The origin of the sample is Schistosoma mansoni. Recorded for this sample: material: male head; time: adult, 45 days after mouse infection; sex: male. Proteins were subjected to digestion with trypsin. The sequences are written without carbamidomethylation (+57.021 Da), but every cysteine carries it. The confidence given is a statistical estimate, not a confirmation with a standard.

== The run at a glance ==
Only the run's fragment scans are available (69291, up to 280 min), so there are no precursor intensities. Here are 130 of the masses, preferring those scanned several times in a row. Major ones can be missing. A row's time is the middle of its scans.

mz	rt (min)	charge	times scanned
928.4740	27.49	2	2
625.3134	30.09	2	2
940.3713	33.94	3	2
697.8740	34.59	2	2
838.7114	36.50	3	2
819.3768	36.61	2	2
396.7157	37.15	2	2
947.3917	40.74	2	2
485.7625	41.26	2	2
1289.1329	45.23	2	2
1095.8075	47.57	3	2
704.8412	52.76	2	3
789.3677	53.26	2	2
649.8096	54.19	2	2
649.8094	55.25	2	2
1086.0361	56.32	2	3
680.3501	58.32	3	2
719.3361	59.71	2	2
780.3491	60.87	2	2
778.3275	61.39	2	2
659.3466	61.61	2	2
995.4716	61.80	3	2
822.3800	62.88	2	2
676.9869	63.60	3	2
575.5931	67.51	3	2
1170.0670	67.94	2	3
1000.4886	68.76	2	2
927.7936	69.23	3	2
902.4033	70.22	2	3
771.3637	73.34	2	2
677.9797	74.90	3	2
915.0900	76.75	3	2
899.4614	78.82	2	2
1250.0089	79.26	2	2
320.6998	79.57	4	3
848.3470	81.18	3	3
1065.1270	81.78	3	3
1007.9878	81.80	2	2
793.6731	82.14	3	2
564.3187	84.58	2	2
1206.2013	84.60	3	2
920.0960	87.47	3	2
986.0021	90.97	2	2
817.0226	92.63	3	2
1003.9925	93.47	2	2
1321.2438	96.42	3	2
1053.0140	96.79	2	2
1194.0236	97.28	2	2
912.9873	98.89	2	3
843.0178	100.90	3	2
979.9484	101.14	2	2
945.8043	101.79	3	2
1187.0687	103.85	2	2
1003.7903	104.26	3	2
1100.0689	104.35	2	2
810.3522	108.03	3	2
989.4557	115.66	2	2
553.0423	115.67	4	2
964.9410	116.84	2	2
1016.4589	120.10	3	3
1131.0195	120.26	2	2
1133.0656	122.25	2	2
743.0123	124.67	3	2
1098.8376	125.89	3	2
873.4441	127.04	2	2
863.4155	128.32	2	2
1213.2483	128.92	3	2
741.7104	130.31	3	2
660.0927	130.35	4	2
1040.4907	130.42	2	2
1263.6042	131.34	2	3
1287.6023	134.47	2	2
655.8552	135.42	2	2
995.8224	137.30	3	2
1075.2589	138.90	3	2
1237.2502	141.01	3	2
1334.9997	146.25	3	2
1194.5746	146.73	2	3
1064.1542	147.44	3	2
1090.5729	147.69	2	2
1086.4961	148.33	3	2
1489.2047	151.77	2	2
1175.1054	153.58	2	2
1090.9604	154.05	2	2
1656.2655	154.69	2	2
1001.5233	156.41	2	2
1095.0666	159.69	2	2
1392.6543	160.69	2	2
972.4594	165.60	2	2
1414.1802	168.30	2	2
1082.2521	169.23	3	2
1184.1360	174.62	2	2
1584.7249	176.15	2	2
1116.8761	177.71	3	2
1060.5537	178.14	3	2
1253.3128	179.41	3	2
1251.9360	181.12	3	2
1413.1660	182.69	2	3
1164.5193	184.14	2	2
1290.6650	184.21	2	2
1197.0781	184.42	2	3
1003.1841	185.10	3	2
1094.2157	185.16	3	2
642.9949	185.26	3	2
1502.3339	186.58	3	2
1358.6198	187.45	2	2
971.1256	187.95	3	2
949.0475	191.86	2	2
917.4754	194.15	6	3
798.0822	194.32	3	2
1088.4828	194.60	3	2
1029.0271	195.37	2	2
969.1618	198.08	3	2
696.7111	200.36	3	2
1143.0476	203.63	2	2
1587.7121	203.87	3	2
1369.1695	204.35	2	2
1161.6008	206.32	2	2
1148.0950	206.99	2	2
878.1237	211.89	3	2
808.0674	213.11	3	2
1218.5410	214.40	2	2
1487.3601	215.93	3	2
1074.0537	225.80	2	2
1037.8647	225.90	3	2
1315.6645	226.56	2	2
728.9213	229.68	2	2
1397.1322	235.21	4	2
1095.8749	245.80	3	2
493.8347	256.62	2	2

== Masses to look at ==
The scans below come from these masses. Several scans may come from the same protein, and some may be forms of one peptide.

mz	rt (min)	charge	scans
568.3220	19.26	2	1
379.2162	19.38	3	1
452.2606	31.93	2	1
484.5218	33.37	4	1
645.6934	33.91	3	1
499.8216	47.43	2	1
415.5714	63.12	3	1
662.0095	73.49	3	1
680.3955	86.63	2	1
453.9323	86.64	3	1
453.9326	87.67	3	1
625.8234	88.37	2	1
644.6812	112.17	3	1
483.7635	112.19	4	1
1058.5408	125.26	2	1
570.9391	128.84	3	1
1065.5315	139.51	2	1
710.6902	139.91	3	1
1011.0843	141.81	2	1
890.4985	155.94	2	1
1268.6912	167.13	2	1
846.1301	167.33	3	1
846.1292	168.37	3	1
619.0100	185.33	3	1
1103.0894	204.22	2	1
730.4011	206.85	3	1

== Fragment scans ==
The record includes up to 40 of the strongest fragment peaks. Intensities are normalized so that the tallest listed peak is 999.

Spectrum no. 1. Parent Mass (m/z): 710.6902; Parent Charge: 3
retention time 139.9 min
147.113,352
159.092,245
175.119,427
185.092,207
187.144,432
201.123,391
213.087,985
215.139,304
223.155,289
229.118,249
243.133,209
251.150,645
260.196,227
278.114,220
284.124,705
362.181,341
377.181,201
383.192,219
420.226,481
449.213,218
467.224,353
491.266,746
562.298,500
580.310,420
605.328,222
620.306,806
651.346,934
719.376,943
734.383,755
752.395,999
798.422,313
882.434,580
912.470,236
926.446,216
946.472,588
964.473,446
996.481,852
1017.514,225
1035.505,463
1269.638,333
ID: HLESIATPDAVNYVEACLK [firm]
From: Putative methionyl-tRNA synthetase (G4V705)
Marked peaks:
mz,ion
752.40,b7
213.09,int. PD
719.38,y6
651.35,b6
996.48,y8
620.31,y5
734.38,b7-H2O
491.27,y4
284.12,int. PDA
251.15,b2
882.43,y7
562.30,b5-H2O
420.23,y3
1035.51,b10
964.47,b9
580.31,b5
201.12,int. SI
467.22,b4
147.11,y1
362.18,b3-H2O
215.14,int. LE-CO
223.16,a2
229.12,int. VE
260.20,y2
278.11,int. NY
383.19,int. PDAV
449.21,b4-H2O
243.13,int. LE
185.09,int. PD-CO
377.18,int. VNY

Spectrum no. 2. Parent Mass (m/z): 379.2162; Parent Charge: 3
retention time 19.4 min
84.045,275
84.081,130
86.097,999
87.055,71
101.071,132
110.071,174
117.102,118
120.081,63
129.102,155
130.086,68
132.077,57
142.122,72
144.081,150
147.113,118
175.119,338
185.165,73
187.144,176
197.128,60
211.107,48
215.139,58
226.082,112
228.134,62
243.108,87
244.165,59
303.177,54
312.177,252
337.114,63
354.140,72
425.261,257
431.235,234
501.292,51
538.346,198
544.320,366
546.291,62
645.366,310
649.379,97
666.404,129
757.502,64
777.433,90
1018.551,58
ID: VQNQQLLHR [firm]
From: Putative methionyl-tRNA synthetase (G4V705)
Marked peaks:
mz,ion
86.10,immonium L/I
175.12,y1
84.05,immonium Q-NH3
425.26,y3
312.18,y2
538.35,y4
110.07,immonium H
101.07,immonium Q
666.40,y5
649.38,y5-NH3
777.43,y6-NH3
243.11,int. QN
87.06,immonium N
228.13,b2
211.11,b2-NH3

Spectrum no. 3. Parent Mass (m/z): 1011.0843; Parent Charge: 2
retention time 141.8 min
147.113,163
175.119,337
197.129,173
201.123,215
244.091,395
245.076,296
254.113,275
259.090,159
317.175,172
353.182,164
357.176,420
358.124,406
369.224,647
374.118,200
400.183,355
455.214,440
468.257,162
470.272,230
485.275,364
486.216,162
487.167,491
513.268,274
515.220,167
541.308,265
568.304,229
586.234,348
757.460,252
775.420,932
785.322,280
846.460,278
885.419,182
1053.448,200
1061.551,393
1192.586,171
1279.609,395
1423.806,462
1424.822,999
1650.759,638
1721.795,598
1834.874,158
ID: IKNEIPELDIVGQQLAIK [tentative]
From: IST1 homolog (G4M074), if the peptide is right
Marked peaks:
mz,ion
1423.81,y13
485.28,b4
757.46,y7
147.11,y1
Apparently also in the isolation window: LSLPSSVDGGWVIAGGQESMSQAPHATPPR, charge 3, m/z 1011.50; its peaks: y1 175.12, b2 201.12, y3 369.22, y4 470.27, y5 541.31, y7 775.42, y8 846.46, y10 1061.55, y11 1192.59, y16 1650.76, y17 1721.80

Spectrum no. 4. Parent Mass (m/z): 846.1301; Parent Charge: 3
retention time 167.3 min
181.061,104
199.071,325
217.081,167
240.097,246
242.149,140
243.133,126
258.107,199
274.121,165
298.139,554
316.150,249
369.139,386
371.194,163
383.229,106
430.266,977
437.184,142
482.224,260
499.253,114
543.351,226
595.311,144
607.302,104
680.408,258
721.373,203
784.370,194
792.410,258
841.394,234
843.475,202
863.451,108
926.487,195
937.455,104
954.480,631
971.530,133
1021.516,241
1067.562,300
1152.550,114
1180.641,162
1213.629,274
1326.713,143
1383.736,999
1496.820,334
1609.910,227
ID: ESVIQQELLLGLNQQYHLPSVK [firm]
From: Putative methionyl-tRNA synthetase (G4V705)
Marked peaks:
mz,ion
1383.74,y12
430.27,y4
298.14,b3-H2O
1496.82,y13
199.07,b2-H2O
1213.63,y10
680.41,y6
316.15,b3
240.10,int. QE-H2O
1609.91,y14
543.35,y5
843.48,y7
258.11,int. QE
217.08,b2
371.19,int. QEL
1326.71,y11
242.15,int. IQ
971.53,y8
243.13,int. EL
499.25,int. IQQE

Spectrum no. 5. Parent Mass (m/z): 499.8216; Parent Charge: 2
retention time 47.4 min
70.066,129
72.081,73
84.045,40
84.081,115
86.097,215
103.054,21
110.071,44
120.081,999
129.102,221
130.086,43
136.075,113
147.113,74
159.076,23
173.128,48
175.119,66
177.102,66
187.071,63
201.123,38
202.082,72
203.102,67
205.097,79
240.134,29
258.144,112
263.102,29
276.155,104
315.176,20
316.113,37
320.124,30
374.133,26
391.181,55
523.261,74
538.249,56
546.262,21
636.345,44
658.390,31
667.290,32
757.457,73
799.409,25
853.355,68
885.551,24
ID: IKVEQIIR [good]
From: IST1 homolog (G4M074)
Marked peaks:
mz,ion
86.10,immonium L/I
84.08,immonium K-NH3
757.46,y6
72.08,immonium V
175.12,y1
84.05,immonium E-H2O
658.39,y5
885.55,y7
Apparently also in the isolation window: FGEEFDEK, charge 2, m/z 500.72; its peaks: y1 147.11, b2 205.10, y2 276.16, y3 391.18, y4 538.25, y5 667.29, y7 853.36

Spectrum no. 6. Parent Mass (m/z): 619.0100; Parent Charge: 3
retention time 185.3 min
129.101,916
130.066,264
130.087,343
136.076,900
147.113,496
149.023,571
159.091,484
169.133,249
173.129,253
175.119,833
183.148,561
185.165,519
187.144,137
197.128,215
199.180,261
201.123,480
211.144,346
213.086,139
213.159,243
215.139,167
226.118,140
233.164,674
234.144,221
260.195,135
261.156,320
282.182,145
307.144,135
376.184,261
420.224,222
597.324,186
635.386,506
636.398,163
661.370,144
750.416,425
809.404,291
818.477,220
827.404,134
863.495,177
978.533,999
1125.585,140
ID: LPDASLETPIATILWSK [good]
From: IST1 homolog (G4M074)
Marked peaks:
mz,ion
129.10,y1-H2O
183.15,a2
147.11,y1
159.09,immonium W
211.14,b2
130.09,y1-NH3
809.40,b8-H2O
420.22,y3
234.14,y2
818.48,y7
597.32,b6
282.18,int. PIA

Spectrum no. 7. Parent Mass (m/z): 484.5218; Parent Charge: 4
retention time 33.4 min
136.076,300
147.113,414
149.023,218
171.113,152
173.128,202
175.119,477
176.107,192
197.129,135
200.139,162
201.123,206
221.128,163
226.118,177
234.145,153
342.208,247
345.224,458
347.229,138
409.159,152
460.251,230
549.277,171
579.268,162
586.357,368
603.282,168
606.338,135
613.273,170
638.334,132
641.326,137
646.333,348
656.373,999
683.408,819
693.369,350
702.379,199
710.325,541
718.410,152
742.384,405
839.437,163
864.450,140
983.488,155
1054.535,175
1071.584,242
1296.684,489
ID: KIPDGKPQSAEKPVDIGR [good]
From: Putative methionyl-tRNA synthetase (G4V705)
Marked peaks:
mz,ion
656.37,y6
1296.68,y12
175.12,y1
345.22,y3
1071.58,y10
460.25,y4
641.33,int. PQSAEK

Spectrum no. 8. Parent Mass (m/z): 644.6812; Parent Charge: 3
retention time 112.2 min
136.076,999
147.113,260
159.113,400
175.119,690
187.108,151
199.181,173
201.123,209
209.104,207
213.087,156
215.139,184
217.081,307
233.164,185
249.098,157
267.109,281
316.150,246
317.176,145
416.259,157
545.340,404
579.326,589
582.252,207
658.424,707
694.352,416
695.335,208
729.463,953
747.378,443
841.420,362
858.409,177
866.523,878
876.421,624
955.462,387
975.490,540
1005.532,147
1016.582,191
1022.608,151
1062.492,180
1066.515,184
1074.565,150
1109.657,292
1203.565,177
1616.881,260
ID: SVEHELQSGVHALSVIAR [firm]
From: BolA-like protein (c6943_g1_i1, A0A146MGS0)
Marked peaks:
mz,ion
729.46,y7
866.52,y8
658.42,y6
175.12,y1
694.35,b13++
545.34,y5
159.11,a2
267.11,int. EH
1616.88,y15
316.15,b3
201.12,int. LS
695.34,b6
582.25,b5
209.10,int. HA
1066.52,b10
1203.57,b11
249.10,int. EH-H2O
187.11,b2
1022.61,y10

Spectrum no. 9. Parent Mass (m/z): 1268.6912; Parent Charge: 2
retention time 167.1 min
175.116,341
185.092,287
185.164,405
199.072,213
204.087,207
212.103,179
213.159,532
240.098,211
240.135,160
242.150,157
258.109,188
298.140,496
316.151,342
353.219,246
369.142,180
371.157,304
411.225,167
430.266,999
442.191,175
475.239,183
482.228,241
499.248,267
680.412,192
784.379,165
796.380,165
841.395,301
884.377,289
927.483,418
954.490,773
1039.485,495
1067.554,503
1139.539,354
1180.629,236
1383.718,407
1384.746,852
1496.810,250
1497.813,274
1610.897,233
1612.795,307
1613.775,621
Same neutral mass as scan 4, at another charge and at about the same time. Shared peaks include scan 4's b3, y4, y6, y12 and y13.
ID: ESVIQQELLLGLNQQYHLPSVK [good]
From: Putative methionyl-tRNA synthetase (G4V705)
Marked peaks:
mz,ion
430.27,y4
954.49,y8-NH3
298.14,b3-H2O
927.48,b8
1383.72,y12
316.15,b3
1497.81,y13 iso1
1496.81,y13
199.07,b2-H2O
680.41,y6
411.23,b4-H2O
796.38,b7-H2O

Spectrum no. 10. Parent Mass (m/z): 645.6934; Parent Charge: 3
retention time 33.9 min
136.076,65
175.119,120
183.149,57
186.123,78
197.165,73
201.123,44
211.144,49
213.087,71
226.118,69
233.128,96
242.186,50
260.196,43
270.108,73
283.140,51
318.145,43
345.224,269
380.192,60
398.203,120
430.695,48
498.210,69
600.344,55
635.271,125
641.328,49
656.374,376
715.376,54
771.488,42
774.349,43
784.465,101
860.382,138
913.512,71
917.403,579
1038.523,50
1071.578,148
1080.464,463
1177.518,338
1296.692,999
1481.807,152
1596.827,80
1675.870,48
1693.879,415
Same neutral mass as scan 7, in a different charge state. The peaks in common include that scan's y1, y3, y6, y10 and y12.
ID: KIPDGKPQSAEKPVDIGR [firm]
From: Putative methionyl-tRNA synthetase (G4V705)
Marked peaks:
mz,ion
1296.69,y12
1693.88,y16
656.37,y6
345.22,y3
1481.81,y14
1071.58,y10
398.20,int. PDGK
175.12,y1
784.47,y7
1596.83,y15
186.12,int. GK
270.11,int. PDG
913.51,y8
213.09,int. PD
226.12,int. PQ
183.15,int. IP-CO
242.19,b2
211.14,int. IP
641.33,int. PQSAEK
1675.87,y16-H2O

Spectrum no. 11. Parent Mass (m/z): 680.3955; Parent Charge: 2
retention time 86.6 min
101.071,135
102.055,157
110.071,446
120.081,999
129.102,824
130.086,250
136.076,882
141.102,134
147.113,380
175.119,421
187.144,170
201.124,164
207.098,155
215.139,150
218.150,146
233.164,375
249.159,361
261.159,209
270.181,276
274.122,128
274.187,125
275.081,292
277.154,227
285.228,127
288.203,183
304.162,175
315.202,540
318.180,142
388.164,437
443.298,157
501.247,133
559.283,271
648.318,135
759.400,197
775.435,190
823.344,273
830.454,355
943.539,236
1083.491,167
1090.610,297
ID: VGIFLCNLKPAK [firm]
From: Putative methionyl-tRNA synthetase (G4V705)
Marked peaks:
mz,ion
120.08,immonium F
129.10,a2
315.20,y3
388.16,int. LCN
147.11,y1
233.16,int. IF-CO
830.45,y7
1090.61,y9
275.08,int. CN
270.18,b3
130.09,y1-NH3
943.54,y8
261.16,int. IF
201.12,y2-NH3
443.30,y4
218.15,y2
318.18,int. GIF
501.25,int. LCNL
274.12,int. LC

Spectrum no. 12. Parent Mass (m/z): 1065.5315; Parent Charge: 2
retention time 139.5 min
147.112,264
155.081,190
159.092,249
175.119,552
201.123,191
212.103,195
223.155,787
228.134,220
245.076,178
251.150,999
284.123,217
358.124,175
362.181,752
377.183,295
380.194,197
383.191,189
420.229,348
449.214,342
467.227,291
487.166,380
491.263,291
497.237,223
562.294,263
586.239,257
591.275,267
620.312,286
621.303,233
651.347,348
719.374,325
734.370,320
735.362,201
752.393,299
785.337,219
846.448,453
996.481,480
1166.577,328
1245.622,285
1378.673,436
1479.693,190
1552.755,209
Same neutral mass as scan 1, at another charge and at about the same time. Recurring here: scan 1's b6, b7, y1, y3, y4, y5, y6 and y8.
ID: HLESIATPDAVNYVEACLK [firm]
From: Putative methionyl-tRNA synthetase (G4V705)
Marked peaks:
mz,ion
251.15,b2
223.16,a2
362.18,b3-H2O
996.48,y8
1378.67,y12
420.23,y3
651.35,b6
449.21,b4-H2O
1166.58,y10
719.37,y6
734.37,b7-H2O
752.39,b7
377.18,int. VNY
467.23,b4
491.26,y4
620.31,y5
147.11,y1
562.29,b5-H2O
497.24,int. PDAVN
284.12,int. PDA
380.19,b3
201.12,int. SI
1479.69,y13
383.19,int. PDAV

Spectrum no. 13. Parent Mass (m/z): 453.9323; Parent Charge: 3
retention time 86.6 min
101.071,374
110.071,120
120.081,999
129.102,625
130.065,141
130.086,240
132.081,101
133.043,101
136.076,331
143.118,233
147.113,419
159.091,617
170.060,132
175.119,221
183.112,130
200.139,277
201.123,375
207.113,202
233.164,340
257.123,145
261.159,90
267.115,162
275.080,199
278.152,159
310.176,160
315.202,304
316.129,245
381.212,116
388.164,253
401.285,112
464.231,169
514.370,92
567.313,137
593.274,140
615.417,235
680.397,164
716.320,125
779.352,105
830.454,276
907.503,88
The same neutral mass as scan 11, at another charge and at about the same time. Recurring here: that scan's y1, y3 and y7.
ID: VGIFLCNLKPAK [good]
From: Putative methionyl-tRNA synthetase (G4V705)
Marked peaks:
mz,ion
120.08,immonium F
129.10,a2
147.11,y1
201.12,y2-NH3
315.20,y3
200.14,y2-H2O
830.45,y7
388.16,int. LCN
130.09,y1-NH3
680.40,prec++
133.04,immonium C(cam)

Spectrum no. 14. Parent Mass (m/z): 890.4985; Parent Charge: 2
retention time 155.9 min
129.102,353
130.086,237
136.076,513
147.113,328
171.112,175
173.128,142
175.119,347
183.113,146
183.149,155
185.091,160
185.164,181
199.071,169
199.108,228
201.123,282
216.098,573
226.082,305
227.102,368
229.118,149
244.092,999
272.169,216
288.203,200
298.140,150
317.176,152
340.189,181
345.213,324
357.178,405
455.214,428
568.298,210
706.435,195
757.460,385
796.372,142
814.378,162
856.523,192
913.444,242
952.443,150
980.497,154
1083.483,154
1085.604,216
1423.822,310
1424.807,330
ID: NEIPELDIVGQQLAIK [good]
From: IST1 homolog (G4M074)
Marked peaks:
mz,ion
244.09,b2
216.10,a2
455.21,int. PELD
357.18,b3
757.46,y7
129.10,y1-H2O
147.11,y1
1423.82,y13
226.08,b2-H2O
130.09,y1-NH3
568.30,int. PELDI
856.52,y8
340.19,int. EIP

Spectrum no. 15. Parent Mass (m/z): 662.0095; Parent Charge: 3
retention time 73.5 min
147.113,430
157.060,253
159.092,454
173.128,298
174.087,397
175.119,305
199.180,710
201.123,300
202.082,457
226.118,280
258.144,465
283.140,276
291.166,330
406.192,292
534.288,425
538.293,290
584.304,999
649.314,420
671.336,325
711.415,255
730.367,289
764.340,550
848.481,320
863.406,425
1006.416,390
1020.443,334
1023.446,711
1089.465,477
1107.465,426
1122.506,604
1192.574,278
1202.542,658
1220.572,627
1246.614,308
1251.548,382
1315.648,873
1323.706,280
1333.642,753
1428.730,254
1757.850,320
ID: IIDVNRHPDADSLYVEK [good]
From: Putative methionyl-tRNA synthetase (G4V705)
Marked peaks:
mz,ion
1315.65,b12-H2O
1333.64,b12
199.18,a2
258.14,y2-H2O
147.11,y1
848.48,b7
1757.85,y15
1246.61,b11
538.29,y4
711.42,b6
1428.73,b13-H2O

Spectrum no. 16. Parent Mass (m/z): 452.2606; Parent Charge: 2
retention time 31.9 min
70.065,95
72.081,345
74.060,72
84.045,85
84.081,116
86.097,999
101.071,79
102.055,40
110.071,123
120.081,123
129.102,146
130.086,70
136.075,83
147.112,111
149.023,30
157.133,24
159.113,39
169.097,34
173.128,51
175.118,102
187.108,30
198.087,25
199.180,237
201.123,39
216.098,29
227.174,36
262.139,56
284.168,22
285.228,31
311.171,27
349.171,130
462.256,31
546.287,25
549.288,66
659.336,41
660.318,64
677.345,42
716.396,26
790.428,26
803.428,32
ID: LLQSISDK [firm]
From: Putative methionyl-tRNA synthetase (G4V705)
Marked peaks:
mz,ion
86.10,immonium L/I
199.18,a2
129.10,y1-H2O
349.17,y3
84.08,immonium K-NH3
147.11,y1
84.05,immonium Q-NH3
101.07,immonium Q
130.09,y1-NH3
549.29,y5
660.32,y6-NH3
262.14,y2
173.13,int. SI-CO
677.35,y6
659.34,y6-H2O
201.12,int. SI
227.17,b2
462.26,y4
216.10,int. QS
790.43,y7
198.09,int. QS-H2O

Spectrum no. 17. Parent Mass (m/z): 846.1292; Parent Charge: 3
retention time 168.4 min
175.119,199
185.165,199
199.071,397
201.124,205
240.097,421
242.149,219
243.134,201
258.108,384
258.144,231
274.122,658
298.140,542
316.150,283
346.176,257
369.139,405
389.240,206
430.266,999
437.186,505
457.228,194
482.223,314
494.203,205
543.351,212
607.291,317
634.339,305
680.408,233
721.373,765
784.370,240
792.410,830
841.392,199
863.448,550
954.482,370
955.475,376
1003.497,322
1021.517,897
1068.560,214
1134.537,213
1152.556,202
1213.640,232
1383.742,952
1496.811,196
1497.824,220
Same neutral mass as scan 9, in a different charge state. Recurring here: that scan's b3, y4, y6, y12 and y13.
ID: ESVIQQELLLGLNQQYHLPSVK [good]
From: Putative methionyl-tRNA synthetase (G4V705)
Marked peaks:
mz,ion
430.27,y4
1383.74,y12
298.14,b3-H2O
199.07,b2-H2O
316.15,b3
680.41,y6
1213.64,y10
1497.82,y13 iso1
543.35,y5
1496.81,y13

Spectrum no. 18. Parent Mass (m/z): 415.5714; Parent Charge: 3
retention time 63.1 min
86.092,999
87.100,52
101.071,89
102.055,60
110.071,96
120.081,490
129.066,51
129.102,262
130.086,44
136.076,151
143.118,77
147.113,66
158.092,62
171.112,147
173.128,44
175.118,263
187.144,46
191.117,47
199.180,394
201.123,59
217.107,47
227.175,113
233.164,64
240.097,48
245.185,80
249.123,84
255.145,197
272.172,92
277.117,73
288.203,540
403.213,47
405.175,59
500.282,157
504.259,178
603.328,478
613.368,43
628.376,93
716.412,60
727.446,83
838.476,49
ID: IFEQVKPDLR [firm]
From: Putative methionyl-tRNA synthetase (G4V705)
Marked peaks:
mz,ion
288.20,y2
120.08,immonium F
175.12,y1
500.28,y4
628.38,y5
101.07,immonium Q
727.45,y6
233.16,a2
158.09,y1-NH3
102.06,immonium E
405.18,int. FEQ
838.48,y7-NH3

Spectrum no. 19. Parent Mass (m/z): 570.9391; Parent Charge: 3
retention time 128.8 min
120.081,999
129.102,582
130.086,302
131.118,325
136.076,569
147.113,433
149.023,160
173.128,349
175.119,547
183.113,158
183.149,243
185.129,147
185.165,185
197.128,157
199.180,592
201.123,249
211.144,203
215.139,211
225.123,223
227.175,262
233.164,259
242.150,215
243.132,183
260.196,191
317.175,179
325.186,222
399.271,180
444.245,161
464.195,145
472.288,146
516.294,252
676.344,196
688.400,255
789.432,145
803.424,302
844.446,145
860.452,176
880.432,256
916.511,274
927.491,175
ID: unidentified

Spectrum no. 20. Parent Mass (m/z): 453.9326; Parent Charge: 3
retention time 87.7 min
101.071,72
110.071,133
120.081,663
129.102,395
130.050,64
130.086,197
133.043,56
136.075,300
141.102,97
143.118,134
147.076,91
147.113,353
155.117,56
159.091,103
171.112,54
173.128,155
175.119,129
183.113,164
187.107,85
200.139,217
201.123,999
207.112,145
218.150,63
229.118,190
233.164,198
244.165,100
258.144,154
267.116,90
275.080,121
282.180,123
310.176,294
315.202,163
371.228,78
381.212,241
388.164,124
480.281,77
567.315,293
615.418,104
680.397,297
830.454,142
Same neutral mass as scan 11, at another charge. Recurring here: scan 11's y1, y2, y3 and y7.
ID: VGIFLCNLKPAK [good]
From: Putative methionyl-tRNA synthetase (G4V705)
Marked peaks:
mz,ion
201.12,y2-NH3
120.08,immonium F
129.10,a2
147.11,y1
680.40,prec++
200.14,y2-H2O
130.09,y1-NH3
315.20,y3
830.45,y7
388.16,int. LCN
218.15,y2
133.04,immonium C(cam)

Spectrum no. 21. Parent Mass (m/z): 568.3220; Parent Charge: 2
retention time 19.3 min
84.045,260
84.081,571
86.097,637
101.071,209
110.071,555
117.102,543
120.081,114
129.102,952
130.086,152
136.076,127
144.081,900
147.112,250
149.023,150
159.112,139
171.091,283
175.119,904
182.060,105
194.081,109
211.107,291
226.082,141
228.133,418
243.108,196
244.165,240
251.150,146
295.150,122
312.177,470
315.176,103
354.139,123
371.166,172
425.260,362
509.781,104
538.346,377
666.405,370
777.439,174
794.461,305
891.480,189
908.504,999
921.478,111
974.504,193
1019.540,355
Same neutral mass as scan 2, in a different charge state and at about the same time. The peaks in common include scan 2's b2, y1, y2, y3, y4 and y5.
ID: VQNQQLLHR [firm]
From: Putative methionyl-tRNA synthetase (G4V705)
Marked peaks:
mz,ion
908.50,y7
175.12,y1
86.10,immonium L/I
110.07,immonium H
312.18,y2
228.13,b2
538.35,y4
666.41,y5
425.26,y3
1019.54,y8-NH3
794.46,y6
211.11,b2-NH3
84.05,immonium Q-NH3
101.07,immonium Q
243.11,int. QN
891.48,y7-NH3
777.44,y6-NH3
371.17,int. QNQ
251.15,int. LH
295.15,y2-NH3

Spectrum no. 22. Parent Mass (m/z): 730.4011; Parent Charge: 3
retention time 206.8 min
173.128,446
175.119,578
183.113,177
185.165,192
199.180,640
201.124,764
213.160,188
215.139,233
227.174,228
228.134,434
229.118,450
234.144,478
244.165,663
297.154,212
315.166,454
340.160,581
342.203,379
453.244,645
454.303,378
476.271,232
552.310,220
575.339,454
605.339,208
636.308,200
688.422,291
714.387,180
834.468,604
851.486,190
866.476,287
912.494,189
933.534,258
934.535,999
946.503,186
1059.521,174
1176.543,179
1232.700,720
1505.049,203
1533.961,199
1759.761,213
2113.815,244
ID: LNSIVPGANLVEMYLVEISK [good]
From: IST1 homolog (G4M074)
Marked peaks:
mz,ion
453.24,int. PGANL
340.16,int. PGAN
234.14,y2
315.17,b3
575.34,y5
228.13,b2
342.20,int. LVE
688.42,y6
866.48,b9
476.27,y4
552.31,int. PGANLV
297.15,b3-H2O
851.49,y7

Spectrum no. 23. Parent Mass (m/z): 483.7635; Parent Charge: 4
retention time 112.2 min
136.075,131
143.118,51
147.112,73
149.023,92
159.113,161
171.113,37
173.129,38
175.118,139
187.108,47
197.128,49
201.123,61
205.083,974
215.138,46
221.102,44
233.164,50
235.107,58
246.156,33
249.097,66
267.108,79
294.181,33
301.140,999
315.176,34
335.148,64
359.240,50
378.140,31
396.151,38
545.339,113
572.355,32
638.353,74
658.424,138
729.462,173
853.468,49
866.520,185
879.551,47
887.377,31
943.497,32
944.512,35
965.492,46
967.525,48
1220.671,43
Same neutral mass as scan 8, in a different charge state and at about the same time. The peaks in common include scan 8's b2, y1, y5, y6, y7 and y8.
ID: SVEHELQSGVHALSVIAR [good]
From: BolA-like protein (c6943_g1_i1, A0A146MGS0)
Marked peaks:
mz,ion
866.52,y8
729.46,y7
159.11,a2
175.12,y1
658.42,y6
545.34,y5
359.24,y3
187.11,b2
1220.67,y12-NH3
396.15,int. EHE
246.16,y2
378.14,int. EHE-H2O

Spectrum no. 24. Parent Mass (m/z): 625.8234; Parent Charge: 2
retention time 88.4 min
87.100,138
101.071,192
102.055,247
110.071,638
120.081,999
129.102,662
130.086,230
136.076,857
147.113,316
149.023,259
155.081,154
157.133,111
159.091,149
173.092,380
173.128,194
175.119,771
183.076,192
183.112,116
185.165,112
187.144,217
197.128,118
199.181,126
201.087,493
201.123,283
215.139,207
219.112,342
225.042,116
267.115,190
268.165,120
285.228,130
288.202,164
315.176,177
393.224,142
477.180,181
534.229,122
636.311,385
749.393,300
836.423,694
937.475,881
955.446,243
ID: EAITSLNEFAR [firm]
From: Myelin proteolipid-related (A0A3Q0KNU5)
Marked peaks:
mz,ion
120.08,immonium F
937.48,y8
175.12,y1
836.42,y7
201.09,b2
636.31,y5
173.09,a2
219.11,int. FA
749.39,y6
201.12,int. SL
102.06,a1
187.14,int. IT-CO
215.14,int. IT
173.13,int. SL-CO
183.08,b2-H2O
393.22,y3
197.13,int. IT-H2O
183.11,int. SL-H2O

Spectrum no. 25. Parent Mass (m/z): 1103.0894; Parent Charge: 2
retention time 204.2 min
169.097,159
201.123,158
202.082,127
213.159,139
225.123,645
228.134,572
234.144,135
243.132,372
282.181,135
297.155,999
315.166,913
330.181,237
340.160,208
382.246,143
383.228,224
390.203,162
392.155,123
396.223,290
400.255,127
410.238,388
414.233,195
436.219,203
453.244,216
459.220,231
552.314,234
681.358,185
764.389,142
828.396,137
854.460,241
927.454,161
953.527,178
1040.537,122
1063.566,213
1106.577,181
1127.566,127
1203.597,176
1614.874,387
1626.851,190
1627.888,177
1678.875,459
Against scan 22, the neutral mass is about 15.98 Da heavier. Recurring here: that scan's b2, b3 and y2.
ID: LNSIVPGANLVEM[Oxidation]YLVEISK [good]
From: IST1 homolog (G4M074)
Marked peaks:
mz,ion
297.16,b3-H2O
315.17,b3
228.13,b2
1678.88,y15
410.24,b4-H2O
1614.87,y15-CH4SO
552.31,int. PGANLV
453.24,int. PGANL
1063.57,y9-CH4SO
340.16,int. PGAN
414.23,int. NSIV
234.14,y2
1127.57,y9

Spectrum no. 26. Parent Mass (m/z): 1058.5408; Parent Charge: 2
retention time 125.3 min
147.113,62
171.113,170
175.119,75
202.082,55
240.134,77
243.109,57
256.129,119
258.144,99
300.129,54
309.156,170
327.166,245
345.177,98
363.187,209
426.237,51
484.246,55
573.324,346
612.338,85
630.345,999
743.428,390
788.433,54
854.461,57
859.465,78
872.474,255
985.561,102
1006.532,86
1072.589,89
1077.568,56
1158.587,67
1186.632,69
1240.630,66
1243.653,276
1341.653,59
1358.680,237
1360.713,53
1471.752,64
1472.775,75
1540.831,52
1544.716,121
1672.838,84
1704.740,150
ID: AVSSVSNLN[Deamidated]GNSLEIGPLSEK [firm]
From: Putative methionyl-tRNA synthetase (G4V705)
Marked peaks:
mz,ion
630.35,y6
743.43,y7
573.32,y5
1243.65,y12
872.47,y8
327.17,b4-H2O
1358.68,y13
363.19,y3
171.11,b2
985.56,y9
258.14,b3
345.18,b4
1072.59,y10
612.34,y6-H2O
1672.84,y16
240.13,b3-H2O
1186.63,y11
1471.75,y14
147.11,y1
1341.65,y13-NH3
854.46,y8-H2O
202.08,int. SN
426.24,b5-H2O

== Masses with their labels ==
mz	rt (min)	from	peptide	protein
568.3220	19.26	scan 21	VQNQQLLHR	Putative methionyl-tRNA synthetase (G4V705)
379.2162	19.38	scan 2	VQNQQLLHR	Putative methionyl-tRNA synthetase (G4V705)
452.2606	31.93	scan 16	LLQSISDK	Putative methionyl-tRNA synthetase (G4V705)
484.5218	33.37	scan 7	KIPDGKPQSAEKPVDIGR	Putative methionyl-tRNA synthetase (G4V705)
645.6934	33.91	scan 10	KIPDGKPQSAEKPVDIGR	Putative methionyl-tRNA synthetase (G4V705)
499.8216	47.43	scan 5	IKVEQIIR	IST1 homolog (G4M074)
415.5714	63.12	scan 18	IFEQVKPDLR	Putative methionyl-tRNA synthetase (G4V705)
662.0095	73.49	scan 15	IIDVNRHPDADSLYVEK	Putative methionyl-tRNA synthetase (G4V705)
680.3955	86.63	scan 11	VGIFLCNLKPAK	Putative methionyl-tRNA synthetase (G4V705)
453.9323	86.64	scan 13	VGIFLCNLKPAK	Putative methionyl-tRNA synthetase (G4V705)
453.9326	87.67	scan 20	VGIFLCNLKPAK	Putative methionyl-tRNA synthetase (G4V705)
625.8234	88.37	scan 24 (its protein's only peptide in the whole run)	EAITSLNEFAR	Myelin proteolipid-related (A0A3Q0KNU5) (rests on one peptide)
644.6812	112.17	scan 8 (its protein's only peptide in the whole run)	SVEHELQSGVHALSVIAR	BolA-like protein (A0A146MGS0) (rests on one peptide)
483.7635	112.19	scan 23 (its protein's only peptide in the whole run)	SVEHELQSGVHALSVIAR	BolA-like protein (A0A146MGS0) (rests on one peptide)
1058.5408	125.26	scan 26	AVSSVSNLN[Deamidated]GNSLEIGPLSEK	Putative methionyl-tRNA synthetase (G4V705)
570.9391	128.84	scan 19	unlabelled	-
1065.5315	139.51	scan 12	HLESIATPDAVNYVEACLK	Putative methionyl-tRNA synthetase (G4V705)
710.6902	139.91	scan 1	HLESIATPDAVNYVEACLK	Putative methionyl-tRNA synthetase (G4V705)
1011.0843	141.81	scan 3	IKNEIPELDIVGQQLAIK (uncertain)	IST1 homolog (G4M074), if the peptide is right
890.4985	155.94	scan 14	NEIPELDIVGQQLAIK	IST1 homolog (G4M074)
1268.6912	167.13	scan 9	ESVIQQELLLGLNQQYHLPSVK	Putative methionyl-tRNA synthetase (G4V705)
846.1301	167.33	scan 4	ESVIQQELLLGLNQQYHLPSVK	Putative methionyl-tRNA synthetase (G4V705)
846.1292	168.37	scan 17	ESVIQQELLLGLNQQYHLPSVK	Putative methionyl-tRNA synthetase (G4V705)
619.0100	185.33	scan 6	LPDASLETPIATILWSK	IST1 homolog (G4M074)
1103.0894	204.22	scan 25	LNSIVPGANLVEM[Oxidation]YLVEISK	IST1 homolog (G4M074)
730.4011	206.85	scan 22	LNSIVPGANLVEMYLVEISK	IST1 homolog (G4M074)

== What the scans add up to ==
- Scans 1, 2, 4, 7, 9, 10, 11, 12, 13, 15, 16, 17, 18, 20, 21 and 26: 9 peptides of Putative methionyl-tRNA synthetase (G4V705). These scans cover residues 4-11, 14-41, 47-89, 118-135, 143-159, 187-198 and 254-263 of its 298 residues.
- Scans 5, 6, 14, 22 and 25: 4 peptides of IST1 homolog (G4M074). These scans cover residues 54-61, 91-107, 112-127 and 151-170 of its 337 residues. Scan 3 may belong here too.